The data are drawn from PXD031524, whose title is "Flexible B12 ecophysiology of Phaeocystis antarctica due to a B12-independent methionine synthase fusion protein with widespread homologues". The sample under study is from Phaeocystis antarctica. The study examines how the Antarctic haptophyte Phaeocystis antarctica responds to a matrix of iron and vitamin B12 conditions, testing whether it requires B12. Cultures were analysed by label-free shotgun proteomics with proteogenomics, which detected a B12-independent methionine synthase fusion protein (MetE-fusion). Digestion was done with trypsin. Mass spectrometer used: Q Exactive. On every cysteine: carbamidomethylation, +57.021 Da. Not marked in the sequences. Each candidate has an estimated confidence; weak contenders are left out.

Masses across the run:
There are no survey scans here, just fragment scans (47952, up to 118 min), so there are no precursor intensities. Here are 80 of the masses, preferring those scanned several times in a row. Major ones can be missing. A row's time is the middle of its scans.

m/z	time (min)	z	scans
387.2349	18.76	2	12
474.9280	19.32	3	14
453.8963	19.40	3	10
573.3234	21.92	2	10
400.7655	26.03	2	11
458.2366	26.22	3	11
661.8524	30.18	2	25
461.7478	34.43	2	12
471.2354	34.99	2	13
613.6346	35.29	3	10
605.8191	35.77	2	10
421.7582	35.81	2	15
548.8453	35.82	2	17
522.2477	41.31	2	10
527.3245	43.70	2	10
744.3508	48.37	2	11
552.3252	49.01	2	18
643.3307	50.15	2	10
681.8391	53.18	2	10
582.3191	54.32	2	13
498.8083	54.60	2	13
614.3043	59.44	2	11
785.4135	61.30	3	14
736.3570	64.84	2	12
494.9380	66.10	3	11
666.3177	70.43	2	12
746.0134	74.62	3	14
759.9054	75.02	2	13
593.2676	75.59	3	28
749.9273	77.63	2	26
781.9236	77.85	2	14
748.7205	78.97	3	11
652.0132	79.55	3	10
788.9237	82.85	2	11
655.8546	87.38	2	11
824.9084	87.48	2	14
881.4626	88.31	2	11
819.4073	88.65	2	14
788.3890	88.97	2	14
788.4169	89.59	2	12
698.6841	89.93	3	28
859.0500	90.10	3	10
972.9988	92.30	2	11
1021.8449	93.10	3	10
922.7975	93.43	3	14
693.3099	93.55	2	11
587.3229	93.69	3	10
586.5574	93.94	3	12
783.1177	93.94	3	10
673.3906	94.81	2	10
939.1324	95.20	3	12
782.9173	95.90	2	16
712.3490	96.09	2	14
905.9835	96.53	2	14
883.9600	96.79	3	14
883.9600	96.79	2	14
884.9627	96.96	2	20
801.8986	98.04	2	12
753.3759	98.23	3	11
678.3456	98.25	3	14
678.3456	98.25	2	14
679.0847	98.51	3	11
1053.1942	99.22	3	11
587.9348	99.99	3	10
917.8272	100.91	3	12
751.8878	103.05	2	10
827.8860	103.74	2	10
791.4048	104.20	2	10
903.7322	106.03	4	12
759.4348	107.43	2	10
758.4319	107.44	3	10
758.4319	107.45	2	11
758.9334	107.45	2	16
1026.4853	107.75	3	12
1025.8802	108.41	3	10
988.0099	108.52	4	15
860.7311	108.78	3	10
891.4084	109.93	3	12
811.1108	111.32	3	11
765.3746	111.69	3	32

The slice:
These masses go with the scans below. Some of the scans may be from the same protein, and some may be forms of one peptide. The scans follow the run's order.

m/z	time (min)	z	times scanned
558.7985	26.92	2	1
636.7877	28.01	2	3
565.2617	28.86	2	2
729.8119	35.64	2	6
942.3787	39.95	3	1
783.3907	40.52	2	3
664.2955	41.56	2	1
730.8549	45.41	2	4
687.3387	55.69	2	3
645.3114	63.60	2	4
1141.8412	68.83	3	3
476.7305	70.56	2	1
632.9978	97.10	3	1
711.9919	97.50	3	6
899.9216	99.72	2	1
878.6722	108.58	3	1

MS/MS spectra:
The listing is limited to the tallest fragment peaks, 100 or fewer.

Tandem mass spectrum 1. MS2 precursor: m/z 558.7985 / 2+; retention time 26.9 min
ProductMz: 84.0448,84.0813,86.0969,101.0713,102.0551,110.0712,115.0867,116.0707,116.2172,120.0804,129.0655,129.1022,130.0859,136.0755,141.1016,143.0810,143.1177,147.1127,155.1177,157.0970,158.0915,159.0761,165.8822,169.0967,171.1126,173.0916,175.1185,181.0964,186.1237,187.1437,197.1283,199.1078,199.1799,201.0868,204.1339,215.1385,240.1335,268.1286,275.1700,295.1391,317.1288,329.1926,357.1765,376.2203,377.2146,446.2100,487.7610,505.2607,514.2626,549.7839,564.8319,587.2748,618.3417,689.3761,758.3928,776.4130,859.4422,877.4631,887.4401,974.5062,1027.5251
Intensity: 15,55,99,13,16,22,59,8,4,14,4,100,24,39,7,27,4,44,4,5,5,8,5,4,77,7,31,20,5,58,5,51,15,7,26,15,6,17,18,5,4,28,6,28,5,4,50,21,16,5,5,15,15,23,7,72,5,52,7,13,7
Proposed sequence: AAPTSALETAGK, very strong, 99%
Protein: Leishmanolysin (PANT1444_LOCUS14416, A0A7S0HTZ4)
What each peak is:
y1 +K 147.1127
y2 +G 204.1339
y3 +A 275.1700
y4 +T 376.2203
y5 +E 505.2607
y6 +L 618.3417
y7 +A 689.3761
y8 +S 776.4130
y9 +T 877.4631
y10 +P 974.5062
y10++ 487.7610
b2 +AA 143.0810
b3 +P 240.1335
y1-H2O 129.1022
y1-NH3 130.0859
y2-H2O 186.1237
y8-H2O 758.3928
y9-H2O 859.4422
a2 115.0867
parent-H2O++ 549.7839
int AG-CO 101.0713
int AG 129.0655
int AP-CO 141.1016
int SA 159.0761
int AP 169.0967
int PT-CO 171.1126
int TA 173.0916
int PT-H2O 181.0964
int PT 199.1078
int APTS 357.1765
immonium E-H2O 84.0448
immonium K-NH3 84.0813
immonium L/I 86.0969
immonium E 102.0551

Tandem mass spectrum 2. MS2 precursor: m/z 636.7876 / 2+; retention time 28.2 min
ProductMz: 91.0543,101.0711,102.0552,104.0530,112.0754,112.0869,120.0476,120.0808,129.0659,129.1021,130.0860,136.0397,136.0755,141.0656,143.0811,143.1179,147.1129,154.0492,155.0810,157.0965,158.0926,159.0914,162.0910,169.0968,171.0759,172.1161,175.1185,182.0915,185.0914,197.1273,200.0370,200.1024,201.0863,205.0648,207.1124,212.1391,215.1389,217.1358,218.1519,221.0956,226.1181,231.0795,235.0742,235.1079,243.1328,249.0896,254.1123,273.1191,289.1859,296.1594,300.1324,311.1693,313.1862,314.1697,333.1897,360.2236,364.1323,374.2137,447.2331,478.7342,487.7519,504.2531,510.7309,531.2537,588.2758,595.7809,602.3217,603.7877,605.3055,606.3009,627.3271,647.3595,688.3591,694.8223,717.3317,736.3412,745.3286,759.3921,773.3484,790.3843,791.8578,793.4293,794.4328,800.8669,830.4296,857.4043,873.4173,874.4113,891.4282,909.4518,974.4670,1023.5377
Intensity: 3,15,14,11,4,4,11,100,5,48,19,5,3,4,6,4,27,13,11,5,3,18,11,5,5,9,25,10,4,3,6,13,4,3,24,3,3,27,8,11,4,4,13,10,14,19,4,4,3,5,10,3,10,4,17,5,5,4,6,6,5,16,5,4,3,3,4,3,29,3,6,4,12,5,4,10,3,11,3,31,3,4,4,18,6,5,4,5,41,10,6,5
Proposed sequence: FSM(ox)TGQTGNWK, very strong, 99%
Protein: Uncharacterized protein (PANT1444_LOCUS7312, A0A7S0EDG0)
What each peak is:
y1 +K 147.1129
y2 +W 333.1897
y3 +N 447.2331
y4 +G 504.2531
y5 +T 605.3055
y7 +GQ 790.3843
y8 +T 891.4282
b2 +FS 235.1079
y1-H2O 129.1021
y1-NH3 130.0860
y5-NH3 588.2758
y7-NH3 773.3484
y8-H2O 873.4173
y8-NH3 874.4113
y9-CH4SO 974.4670
y9-H2O++ 510.7309
b3-H2O 364.1323
a2 207.1124
int M(ox)T-CO 221.0956
int M(ox)T-H2O 231.0795
int SM(ox) 235.0742
int M(ox)T 249.0896
int TGN 273.1191
immonium Q 101.0711
immonium M 104.0530
immonium F 120.0808
immonium W 159.0914
Further peaks fit a co-eluting peptide: QALEAAGGDVAAAK (2+), giving b2 200.1024, y3 289.1859, b3 313.1862, y4 360.2236, y8 688.3591, y10 830.4296

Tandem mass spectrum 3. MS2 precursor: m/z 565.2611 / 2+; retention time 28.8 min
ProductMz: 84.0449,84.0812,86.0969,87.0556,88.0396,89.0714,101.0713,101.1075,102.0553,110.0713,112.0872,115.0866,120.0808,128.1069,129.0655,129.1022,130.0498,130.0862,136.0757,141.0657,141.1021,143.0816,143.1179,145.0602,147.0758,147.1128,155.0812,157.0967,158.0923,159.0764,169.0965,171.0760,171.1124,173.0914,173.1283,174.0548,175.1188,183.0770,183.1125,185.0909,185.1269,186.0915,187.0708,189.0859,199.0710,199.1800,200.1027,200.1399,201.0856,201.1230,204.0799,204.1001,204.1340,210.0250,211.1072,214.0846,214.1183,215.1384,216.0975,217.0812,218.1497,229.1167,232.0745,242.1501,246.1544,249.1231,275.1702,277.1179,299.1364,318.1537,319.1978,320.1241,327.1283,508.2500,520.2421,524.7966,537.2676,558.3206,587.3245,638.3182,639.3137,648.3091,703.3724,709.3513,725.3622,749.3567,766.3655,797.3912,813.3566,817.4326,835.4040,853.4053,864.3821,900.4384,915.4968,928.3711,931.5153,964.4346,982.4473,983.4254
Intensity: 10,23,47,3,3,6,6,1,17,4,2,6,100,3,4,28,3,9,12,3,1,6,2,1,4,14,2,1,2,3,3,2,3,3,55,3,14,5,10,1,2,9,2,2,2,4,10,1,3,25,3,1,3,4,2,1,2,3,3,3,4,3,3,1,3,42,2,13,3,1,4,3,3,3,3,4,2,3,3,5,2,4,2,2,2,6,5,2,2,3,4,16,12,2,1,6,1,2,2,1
Proposed sequence: none found

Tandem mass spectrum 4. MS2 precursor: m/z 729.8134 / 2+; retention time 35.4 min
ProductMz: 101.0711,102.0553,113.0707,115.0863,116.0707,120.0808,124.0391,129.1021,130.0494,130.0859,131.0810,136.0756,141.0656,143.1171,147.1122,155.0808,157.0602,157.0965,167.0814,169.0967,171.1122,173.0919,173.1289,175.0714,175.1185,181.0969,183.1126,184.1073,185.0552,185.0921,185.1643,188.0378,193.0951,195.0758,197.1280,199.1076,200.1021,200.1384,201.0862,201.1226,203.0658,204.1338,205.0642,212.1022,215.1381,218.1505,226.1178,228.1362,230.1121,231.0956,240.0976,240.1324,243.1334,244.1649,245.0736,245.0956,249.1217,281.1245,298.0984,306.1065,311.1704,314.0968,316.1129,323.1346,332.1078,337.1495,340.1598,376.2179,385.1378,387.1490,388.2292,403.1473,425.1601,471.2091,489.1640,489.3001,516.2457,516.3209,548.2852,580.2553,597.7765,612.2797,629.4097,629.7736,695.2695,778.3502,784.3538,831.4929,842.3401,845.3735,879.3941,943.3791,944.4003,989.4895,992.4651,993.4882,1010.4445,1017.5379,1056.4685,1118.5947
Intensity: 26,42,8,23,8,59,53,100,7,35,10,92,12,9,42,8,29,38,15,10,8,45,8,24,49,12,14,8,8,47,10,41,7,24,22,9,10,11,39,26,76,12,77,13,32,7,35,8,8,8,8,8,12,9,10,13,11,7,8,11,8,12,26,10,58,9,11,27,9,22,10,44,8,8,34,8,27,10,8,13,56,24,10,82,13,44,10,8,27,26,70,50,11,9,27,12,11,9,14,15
Proposed sequence: SDEALTFDNSM(ox)GR, very strong, 99%
Protein: Leishmanolysin (PANT1444_LOCUS14416, A0A7S0HTZ4)
What each peak is:
y1 +R 175.1185
y5 580.2553
y6 +D 695.2695
y7 +F 842.3401
y8 +T 943.3791
y9 +L 1056.4685
b2 +SD 203.0658
b3 +E 332.1078
b4 +A 403.1473
y7-CH4SO 778.3502
y8-CH4SO 879.3941
b2-H2O 185.0552
b3-H2O 314.0968
b4-H2O 385.1378
a2 175.0714
immonium E 102.0553
immonium F 120.0808
Further peaks fit a co-eluting peptide: NPQTGETIQISAAK (2+), giving y1 147.1122, b2 212.1022, y2 218.1505, b3 340.1598, y4 376.2179, y5 489.3001, y8 831.4929, y11 1118.5947

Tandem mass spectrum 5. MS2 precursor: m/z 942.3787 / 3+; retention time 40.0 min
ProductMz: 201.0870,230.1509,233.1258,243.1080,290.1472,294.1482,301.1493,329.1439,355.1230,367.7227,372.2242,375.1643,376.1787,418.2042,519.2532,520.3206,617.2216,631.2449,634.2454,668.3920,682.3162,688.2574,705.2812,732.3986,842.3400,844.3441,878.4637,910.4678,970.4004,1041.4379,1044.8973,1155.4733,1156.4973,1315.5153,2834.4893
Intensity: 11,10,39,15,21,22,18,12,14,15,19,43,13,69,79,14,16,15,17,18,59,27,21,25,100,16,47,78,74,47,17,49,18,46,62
Proposed sequence: FDNQEAPYNSADGTCNAQCYTGADR, strong, 90%
Protein: Leishmanolysin (PANT1444_LOCUS14416, A0A7S0HTZ4)
What each peak is:
y2 +DR 290.1472
y4 +GA 418.2042
y5 +T 519.2532
y6 +Y 682.3162
y7 +C 842.3400
y8 +Q 970.4004
y9 +A 1041.4379
y10 +N 1155.4733
y11 +C 1315.5153
b5 634.2454
b6 +A 705.2812
b5-NH3 617.2216
b6-NH3 688.2574
int EA 201.0870
int NQ 243.1080
int QEA 329.1439
int PYN 375.1643

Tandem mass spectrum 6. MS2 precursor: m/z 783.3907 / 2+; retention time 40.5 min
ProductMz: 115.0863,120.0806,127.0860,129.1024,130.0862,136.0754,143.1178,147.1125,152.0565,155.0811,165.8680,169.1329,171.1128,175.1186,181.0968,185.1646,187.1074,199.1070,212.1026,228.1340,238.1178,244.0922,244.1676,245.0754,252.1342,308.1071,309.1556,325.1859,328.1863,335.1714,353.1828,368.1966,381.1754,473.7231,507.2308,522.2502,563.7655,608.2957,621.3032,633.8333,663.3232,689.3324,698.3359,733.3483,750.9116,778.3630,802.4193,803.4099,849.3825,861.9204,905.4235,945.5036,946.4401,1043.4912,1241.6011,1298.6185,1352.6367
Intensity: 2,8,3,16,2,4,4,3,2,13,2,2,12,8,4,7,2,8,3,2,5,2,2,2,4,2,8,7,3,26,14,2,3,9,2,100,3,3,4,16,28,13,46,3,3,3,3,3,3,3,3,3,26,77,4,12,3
Proposed sequence: GLPGPTPPADGVATCR, very strong, 99%
Protein: Leishmanolysin (PANT1444_LOCUS14416, A0A7S0HTZ4)
What each peak is:
y1 +R 175.1186
y4 +ATC 507.2308
y6 +GV 663.3232
y8 +AD 849.3825
y9 +P 946.4401
y9++ 473.7231
y10 +P 1043.4912
y10++ 522.2502
y12 +PT 1241.6011
y12++ 621.3032
y13 +G 1298.6185
y14++ +P 698.3359
b2 +GL 171.1128
b4 +PG 325.1859
y11-H2O++ 563.7655
y14-H2O++ 689.3324
a2 143.1178
int PG-CO 127.0860
int PG 155.0811
int PT-H2O 181.0968
int PT 199.1070
int GVA 228.1340
int ADG 244.0922
int PGP 252.1342
int PGPT 353.1828
int PPAD 381.1754

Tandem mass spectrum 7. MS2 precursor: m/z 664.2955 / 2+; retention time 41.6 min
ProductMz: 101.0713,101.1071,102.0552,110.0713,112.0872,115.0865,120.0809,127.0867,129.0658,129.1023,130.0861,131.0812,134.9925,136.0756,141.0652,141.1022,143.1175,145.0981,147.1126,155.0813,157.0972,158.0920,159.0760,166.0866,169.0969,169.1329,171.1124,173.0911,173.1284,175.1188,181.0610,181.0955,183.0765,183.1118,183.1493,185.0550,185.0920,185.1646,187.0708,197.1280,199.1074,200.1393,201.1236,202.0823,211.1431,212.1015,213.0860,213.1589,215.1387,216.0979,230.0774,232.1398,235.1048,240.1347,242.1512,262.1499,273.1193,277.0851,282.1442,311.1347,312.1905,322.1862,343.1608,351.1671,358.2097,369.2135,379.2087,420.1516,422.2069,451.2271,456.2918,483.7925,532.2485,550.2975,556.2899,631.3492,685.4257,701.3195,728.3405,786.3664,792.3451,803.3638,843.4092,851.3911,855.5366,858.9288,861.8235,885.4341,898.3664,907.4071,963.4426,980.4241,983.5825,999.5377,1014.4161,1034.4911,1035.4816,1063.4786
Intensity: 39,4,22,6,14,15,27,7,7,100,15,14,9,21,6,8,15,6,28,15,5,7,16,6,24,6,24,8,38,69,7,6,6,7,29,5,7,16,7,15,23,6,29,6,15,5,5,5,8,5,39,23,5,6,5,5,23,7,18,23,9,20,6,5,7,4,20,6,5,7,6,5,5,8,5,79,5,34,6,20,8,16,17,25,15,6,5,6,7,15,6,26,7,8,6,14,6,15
Proposed sequence: SLM(ox)EGEDVEFR, very strong, 99%
Protein: CSD domain-containing protein (PANT1444_LOCUS8356, A0A7S0EH47)
What each peak is:
y1 +R 175.1188
y2 +F 322.1862
y3 +E 451.2271
y4 +V 550.2975
y7 +GED 851.3911
y8 +E 980.4241
b2 +SL 201.1236
y1-NH3 158.0920
b2-H2O 183.1118
a2 173.1284
immonium E 102.0552
immonium R-NH3 112.0872
immonium F 120.0809

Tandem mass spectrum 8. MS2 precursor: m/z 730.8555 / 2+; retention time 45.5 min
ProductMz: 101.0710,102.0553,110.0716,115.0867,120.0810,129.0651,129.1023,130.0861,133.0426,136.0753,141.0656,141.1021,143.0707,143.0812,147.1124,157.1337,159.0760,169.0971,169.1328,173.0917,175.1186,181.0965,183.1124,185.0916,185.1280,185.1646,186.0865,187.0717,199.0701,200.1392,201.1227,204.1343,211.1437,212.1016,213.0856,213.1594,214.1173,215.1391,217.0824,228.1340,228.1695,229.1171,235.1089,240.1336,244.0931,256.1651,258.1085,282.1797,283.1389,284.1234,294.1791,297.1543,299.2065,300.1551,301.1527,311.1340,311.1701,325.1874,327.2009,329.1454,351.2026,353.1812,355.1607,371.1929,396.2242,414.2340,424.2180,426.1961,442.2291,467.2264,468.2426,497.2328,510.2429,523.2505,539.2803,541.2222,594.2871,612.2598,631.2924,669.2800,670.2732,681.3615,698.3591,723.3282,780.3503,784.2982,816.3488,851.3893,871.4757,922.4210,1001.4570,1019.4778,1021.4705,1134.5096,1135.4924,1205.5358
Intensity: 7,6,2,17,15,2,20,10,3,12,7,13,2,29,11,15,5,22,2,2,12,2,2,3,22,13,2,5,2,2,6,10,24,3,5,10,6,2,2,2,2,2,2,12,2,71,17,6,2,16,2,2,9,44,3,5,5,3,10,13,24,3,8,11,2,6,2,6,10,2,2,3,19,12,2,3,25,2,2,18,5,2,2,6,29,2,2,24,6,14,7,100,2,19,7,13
Proposed sequence: AALADPAAGEAGDFGK, very strong, 99%
Protein: Aspartate/homoserine dehydrogenase NAD-binding domain-containing protein (PANT1444_LOCUS6603, A0A7S0HGD6)
What each peak is:
y1 +K 147.1124
y2 +G 204.1343
y3 +F 351.2026
y5 +GD 523.2505
y6 +A 594.2871
y7 +E 723.3282
y8 +G 780.3503
y9 +A 851.3893
y9++ 426.1961
y10 +A 922.4210
y11 +P 1019.4778
y11++ 510.2429
y12 +D 1134.5096
y13 +A 1205.5358
b2 +AA 143.0812
b3 +L 256.1651
b4 +A 327.2009
b5 +D 442.2291
b6 +P 539.2803
b8 +AA 681.3615
y1-H2O 129.1023
y1-NH3 130.0861
y11-H2O 1001.4570
b5-H2O 424.2180
a2 115.0867
a3 228.1695
a4 299.2065
a5 414.2340
int AG-CO 101.0710
int AG 129.0651
int PA-CO 141.1021
int AL-CO 157.1337
int AD-CO 159.0760
int PA 169.0971
int DP-CO 185.0916
int AL 185.1280
int AD 187.0717
int DP 213.0856
int PAA 240.1336
int AGD 244.0931
int AGE 258.1085
int ADP 284.1234
int PAAG 297.1543
int LAD 300.1551
int AAGE 329.1454
int ADPA 355.1607
int ALAD 371.1929
int PAAGEA 497.2328
immonium E 102.0553
immonium F 120.0810

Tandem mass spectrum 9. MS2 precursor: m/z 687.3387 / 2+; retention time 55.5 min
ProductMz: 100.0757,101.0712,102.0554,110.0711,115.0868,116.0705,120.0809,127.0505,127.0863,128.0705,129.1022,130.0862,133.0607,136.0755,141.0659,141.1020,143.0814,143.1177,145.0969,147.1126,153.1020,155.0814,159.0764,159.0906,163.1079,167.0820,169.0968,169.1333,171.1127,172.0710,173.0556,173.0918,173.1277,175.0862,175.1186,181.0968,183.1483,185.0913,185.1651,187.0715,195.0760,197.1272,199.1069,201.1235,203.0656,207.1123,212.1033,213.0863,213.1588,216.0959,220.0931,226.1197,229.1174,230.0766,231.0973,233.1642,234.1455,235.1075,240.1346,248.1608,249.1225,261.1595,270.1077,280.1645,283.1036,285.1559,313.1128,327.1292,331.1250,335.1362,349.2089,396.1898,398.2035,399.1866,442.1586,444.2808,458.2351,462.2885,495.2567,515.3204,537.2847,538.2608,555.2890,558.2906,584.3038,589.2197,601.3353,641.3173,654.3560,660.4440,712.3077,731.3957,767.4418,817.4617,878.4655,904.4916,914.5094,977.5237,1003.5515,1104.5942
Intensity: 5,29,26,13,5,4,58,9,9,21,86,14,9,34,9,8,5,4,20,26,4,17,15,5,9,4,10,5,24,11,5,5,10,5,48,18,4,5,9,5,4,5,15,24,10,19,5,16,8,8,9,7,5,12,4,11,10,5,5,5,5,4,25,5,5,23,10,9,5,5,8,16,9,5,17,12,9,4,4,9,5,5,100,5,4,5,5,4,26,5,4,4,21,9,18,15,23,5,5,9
Proposed sequence: DGGTEFLVPPGER, very strong, 99%
Protein: peptidylprolyl isomerase (PANT1444_LOCUS11802, A0A7S0EQA8)
What each peak is:
y1 +R 175.1186
y4 +PGE 458.2351
y5 +P 555.2890
y6 +V 654.3560
y7 +L 767.4418
y8 +F 914.5094
b2 +DG 173.0556
b3 +G 230.0766
b4 +T 331.1250
y5-NH3 538.2608
b4-H2O 313.1128
b5-H2O 442.1586
b6-H2O 589.2197
int GGT 216.0959
immonium E 102.0554
immonium F 120.0809

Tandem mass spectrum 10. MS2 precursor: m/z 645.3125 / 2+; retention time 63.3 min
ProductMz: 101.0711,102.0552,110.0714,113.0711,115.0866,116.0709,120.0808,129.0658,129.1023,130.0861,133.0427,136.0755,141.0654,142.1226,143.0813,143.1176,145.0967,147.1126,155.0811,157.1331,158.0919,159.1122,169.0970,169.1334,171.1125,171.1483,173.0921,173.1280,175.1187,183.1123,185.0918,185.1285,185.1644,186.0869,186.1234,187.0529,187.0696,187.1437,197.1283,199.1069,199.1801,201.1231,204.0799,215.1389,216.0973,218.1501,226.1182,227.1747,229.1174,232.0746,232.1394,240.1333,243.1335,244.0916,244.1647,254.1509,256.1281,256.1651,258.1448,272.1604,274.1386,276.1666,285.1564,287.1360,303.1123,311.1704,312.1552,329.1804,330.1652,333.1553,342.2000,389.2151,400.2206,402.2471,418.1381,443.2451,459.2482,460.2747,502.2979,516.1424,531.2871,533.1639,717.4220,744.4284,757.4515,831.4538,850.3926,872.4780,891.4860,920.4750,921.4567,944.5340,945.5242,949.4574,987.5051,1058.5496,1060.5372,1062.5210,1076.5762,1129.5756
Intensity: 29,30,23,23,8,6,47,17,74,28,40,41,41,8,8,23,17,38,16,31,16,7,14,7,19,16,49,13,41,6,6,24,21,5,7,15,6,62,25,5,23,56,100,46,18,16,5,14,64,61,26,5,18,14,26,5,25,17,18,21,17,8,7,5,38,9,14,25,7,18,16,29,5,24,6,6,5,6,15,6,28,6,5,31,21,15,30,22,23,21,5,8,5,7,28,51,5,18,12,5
Proposed sequence: CAADDIIEAVGR, very strong, 99%
Protein: Leishmanolysin (PANT1444_LOCUS14416, A0A7S0HTZ4)
What each peak is:
y1 +R 175.1187
y2 +G 232.1394
y4 +AV 402.2471
y5 +E 531.2871
y7 +II 757.4515
y8 +D 872.4780
y9 +D 987.5051
y10 +A 1058.5496
y11 +A 1129.5756
b2 +CA 232.0746
b3 +A 303.1123
b4 +D 418.1381
b5 +D 533.1639
y1-NH3 158.0919
a1 133.0427
a2 204.0799
int DII 342.2000
immonium E 102.0552

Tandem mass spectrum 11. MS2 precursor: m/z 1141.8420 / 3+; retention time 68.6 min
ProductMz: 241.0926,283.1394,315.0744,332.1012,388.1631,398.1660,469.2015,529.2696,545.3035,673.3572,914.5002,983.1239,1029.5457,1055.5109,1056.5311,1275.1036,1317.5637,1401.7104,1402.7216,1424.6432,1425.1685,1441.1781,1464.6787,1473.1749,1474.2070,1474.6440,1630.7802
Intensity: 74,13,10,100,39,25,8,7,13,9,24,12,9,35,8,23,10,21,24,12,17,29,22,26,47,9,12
Proposed sequence: not identified

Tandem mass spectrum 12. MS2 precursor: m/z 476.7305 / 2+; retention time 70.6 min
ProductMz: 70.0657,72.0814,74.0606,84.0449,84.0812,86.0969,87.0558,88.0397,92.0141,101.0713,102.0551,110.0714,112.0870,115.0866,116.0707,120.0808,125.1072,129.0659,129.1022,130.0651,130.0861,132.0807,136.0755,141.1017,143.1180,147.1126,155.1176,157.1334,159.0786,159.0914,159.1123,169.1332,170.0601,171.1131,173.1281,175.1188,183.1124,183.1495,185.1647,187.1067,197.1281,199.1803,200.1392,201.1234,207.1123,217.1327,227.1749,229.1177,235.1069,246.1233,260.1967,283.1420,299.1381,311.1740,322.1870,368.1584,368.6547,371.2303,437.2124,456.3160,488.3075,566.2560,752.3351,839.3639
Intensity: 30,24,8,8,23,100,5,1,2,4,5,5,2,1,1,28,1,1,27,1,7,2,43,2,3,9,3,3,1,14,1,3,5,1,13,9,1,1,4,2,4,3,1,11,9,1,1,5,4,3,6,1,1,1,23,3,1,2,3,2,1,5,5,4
Proposed sequence: LSWEDFR, very strong, 99%
Protein: Nucleoside-diphosphate kinase (PANT1444_LOCUS9086, A0A7S0EJZ2)
What each peak is:
y1 +R 175.1188
y2 +F 322.1870
y3 +D 437.2124
y4 +E 566.2560
y5 +W 752.3351
y6 +S 839.3639
b2 +LS 201.1234
y5-NH3++ 368.1584
b2-H2O 183.1124
a2 173.1281
immonium E-H2O 84.0449
immonium L/I 86.0969
immonium D 88.0397
immonium E 102.0551
immonium R-NH3 112.0870
immonium F 120.0808
immonium W 159.0914

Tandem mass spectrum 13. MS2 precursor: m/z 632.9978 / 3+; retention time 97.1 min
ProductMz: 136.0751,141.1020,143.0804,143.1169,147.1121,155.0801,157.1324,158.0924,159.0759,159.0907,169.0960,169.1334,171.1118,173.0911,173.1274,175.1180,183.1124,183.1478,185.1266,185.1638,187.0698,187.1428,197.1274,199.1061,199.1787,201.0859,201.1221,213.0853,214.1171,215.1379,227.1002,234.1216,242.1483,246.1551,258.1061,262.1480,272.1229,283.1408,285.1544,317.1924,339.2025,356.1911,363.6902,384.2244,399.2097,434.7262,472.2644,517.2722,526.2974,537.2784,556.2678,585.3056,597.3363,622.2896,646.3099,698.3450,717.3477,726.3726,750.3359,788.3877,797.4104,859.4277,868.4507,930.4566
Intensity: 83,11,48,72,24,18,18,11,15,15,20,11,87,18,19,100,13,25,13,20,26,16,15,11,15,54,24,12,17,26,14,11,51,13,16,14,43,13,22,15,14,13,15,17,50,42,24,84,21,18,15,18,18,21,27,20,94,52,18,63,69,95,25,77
Proposed sequence: VAAEAAAAAAAVAAAAEAEAAR, very strong, 99%
Protein: Uncharacterized protein (PANT1444_LOCUS1936, A0A7S0H7E6)
What each peak is:
y1 +R 175.1180
y2 +A 246.1551
y3 +A 317.1924
y5 +AE 517.2722
y6 +E 646.3099
y7 +A 717.3477
y8 +A 788.3877
y9 +A 859.4277
y10 +A 930.4566
b2 +VA 171.1118
b3 +A 242.1483
b9 726.3726
b10 +A 797.4104
b11 +A 868.4507
y1-NH3 158.0924
a2 143.1169
int AA 143.0804
int AE-CO 173.0911
int AE 201.0859
int AAA 214.1171
int AAE 272.1229
int AAAA 285.1544

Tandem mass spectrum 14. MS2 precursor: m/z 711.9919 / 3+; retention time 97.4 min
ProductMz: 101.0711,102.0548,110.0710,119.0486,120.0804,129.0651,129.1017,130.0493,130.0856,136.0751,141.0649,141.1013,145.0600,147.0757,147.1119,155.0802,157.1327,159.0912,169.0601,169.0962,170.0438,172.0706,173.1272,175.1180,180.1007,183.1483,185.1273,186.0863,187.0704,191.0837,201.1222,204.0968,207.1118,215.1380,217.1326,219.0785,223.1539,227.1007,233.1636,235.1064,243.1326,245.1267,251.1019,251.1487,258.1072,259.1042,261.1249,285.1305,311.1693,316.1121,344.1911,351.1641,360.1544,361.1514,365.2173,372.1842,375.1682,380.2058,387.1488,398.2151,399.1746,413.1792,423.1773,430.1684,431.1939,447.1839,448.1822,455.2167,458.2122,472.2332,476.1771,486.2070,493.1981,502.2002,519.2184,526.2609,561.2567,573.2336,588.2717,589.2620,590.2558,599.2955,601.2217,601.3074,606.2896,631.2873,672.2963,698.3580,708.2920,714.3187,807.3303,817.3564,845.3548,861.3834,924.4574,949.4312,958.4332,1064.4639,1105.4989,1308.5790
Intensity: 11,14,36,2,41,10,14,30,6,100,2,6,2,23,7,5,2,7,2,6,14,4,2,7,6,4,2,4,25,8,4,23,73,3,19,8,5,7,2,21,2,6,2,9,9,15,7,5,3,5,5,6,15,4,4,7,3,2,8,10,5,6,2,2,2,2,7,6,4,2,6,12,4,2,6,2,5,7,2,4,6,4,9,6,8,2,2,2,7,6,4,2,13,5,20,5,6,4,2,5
Proposed sequence: no peptide assigned

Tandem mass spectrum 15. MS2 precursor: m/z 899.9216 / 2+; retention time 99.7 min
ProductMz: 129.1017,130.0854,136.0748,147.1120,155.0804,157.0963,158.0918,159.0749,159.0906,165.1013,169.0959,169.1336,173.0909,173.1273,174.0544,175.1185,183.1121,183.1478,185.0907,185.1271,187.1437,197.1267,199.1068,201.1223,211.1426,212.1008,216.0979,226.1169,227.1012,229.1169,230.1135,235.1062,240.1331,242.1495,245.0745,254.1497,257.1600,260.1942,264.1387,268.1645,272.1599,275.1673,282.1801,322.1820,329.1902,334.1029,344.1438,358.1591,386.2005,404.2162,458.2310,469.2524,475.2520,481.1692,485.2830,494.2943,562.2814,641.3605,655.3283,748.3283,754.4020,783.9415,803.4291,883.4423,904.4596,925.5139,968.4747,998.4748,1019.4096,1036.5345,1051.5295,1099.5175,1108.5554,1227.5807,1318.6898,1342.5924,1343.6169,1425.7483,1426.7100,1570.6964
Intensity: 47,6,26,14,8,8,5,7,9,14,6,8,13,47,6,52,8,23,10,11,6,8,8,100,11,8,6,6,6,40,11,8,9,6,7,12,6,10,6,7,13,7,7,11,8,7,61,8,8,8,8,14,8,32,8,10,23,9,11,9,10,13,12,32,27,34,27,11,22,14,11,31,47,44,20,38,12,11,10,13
Proposed sequence: VEDLDGATDEVWFFR, very strong, 99%
Protein: Leishmanolysin (PANT1444_LOCUS14416, A0A7S0HTZ4)
What each peak is:
y1 +R 175.1185
y2 +F 322.1820
y3 +F 469.2524
y4 +W 655.3283
y5 +V 754.4020
y6 +E 883.4423
y7 +D 998.4748
y8 +T 1099.5175
y10 +GA 1227.5807
y11 +D 1342.5924
y13 +DL 1570.6964
b2 +VE 229.1169
b3 +D 344.1438
y1-NH3 158.0918
a2 201.1223
int GAT-H2O 212.1008
int GAT 230.1135
int EDL 358.1591
immonium W 159.0906

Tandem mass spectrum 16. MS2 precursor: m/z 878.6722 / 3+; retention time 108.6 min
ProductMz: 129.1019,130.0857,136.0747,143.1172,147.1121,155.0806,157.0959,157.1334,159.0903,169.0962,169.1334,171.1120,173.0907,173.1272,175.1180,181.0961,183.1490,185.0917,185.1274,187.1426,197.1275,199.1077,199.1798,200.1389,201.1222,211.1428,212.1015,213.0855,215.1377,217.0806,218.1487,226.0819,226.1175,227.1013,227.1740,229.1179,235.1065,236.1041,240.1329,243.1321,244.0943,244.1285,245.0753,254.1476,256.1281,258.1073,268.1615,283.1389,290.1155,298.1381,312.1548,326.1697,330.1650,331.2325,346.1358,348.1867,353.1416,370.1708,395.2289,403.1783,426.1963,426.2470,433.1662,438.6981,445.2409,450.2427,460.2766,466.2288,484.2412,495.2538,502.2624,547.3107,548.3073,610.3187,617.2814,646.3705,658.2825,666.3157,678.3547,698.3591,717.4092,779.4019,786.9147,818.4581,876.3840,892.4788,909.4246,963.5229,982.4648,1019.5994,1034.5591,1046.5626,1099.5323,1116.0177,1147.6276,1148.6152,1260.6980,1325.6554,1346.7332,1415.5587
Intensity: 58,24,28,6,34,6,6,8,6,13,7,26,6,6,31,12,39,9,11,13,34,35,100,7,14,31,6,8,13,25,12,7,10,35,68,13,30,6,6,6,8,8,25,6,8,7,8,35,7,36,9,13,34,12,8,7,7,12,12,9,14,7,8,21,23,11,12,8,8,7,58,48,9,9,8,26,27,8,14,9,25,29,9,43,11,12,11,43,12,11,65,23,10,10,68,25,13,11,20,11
Proposed sequence: unassigned

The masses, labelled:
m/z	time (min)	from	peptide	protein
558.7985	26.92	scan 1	AAPTSALETAGK	Leishmanolysin (A0A7S0HTZ4)
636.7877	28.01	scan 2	FSM(ox)TGQTGNWK	Uncharacterized protein (A0A7S0EDG0)
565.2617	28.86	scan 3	unassigned	-
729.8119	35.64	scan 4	SDEALTFDNSM(ox)GR	Leishmanolysin (A0A7S0HTZ4)
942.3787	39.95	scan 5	FDNQEAPYNSADGTCNAQCYTGADR	Leishmanolysin (A0A7S0HTZ4)
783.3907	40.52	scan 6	GLPGPTPPADGVATCR	Leishmanolysin (A0A7S0HTZ4)
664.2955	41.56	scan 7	SLM(ox)EGEDVEFR	CSD domain-containing protein (A0A7S0EH47)
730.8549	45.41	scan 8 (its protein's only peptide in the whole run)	AALADPAAGEAGDFGK	Aspartate/homoserine dehydrogenase NAD-binding domain-containing protein (A0A7S0HGD6) (rests on one peptide)
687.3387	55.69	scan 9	DGGTEFLVPPGER	peptidylprolyl isomerase (A0A7S0EQA8)
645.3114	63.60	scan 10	CAADDIIEAVGR	Leishmanolysin (A0A7S0HTZ4)
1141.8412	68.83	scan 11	unassigned	-
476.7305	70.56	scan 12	LSWEDFR	Nucleoside-diphosphate kinase (A0A7S0EJZ2)
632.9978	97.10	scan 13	VAAEAAAAAAAVAAAAEAEAAR	Uncharacterized protein (A0A7S0H7E6)
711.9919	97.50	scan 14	unassigned	-
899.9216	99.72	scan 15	VEDLDGATDEVWFFR	Leishmanolysin (A0A7S0HTZ4)
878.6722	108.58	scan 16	unassigned	-

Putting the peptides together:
- Scans 1, 4, 5, 6, 10 and 15: 6 peptides of Leishmanolysin (PANT1444_LOCUS14416, A0A7S0HTZ4). These scans cover residues 94-109, 121-132, 155-167, 300-314, 459-483 and 488-499 of its 843 residues.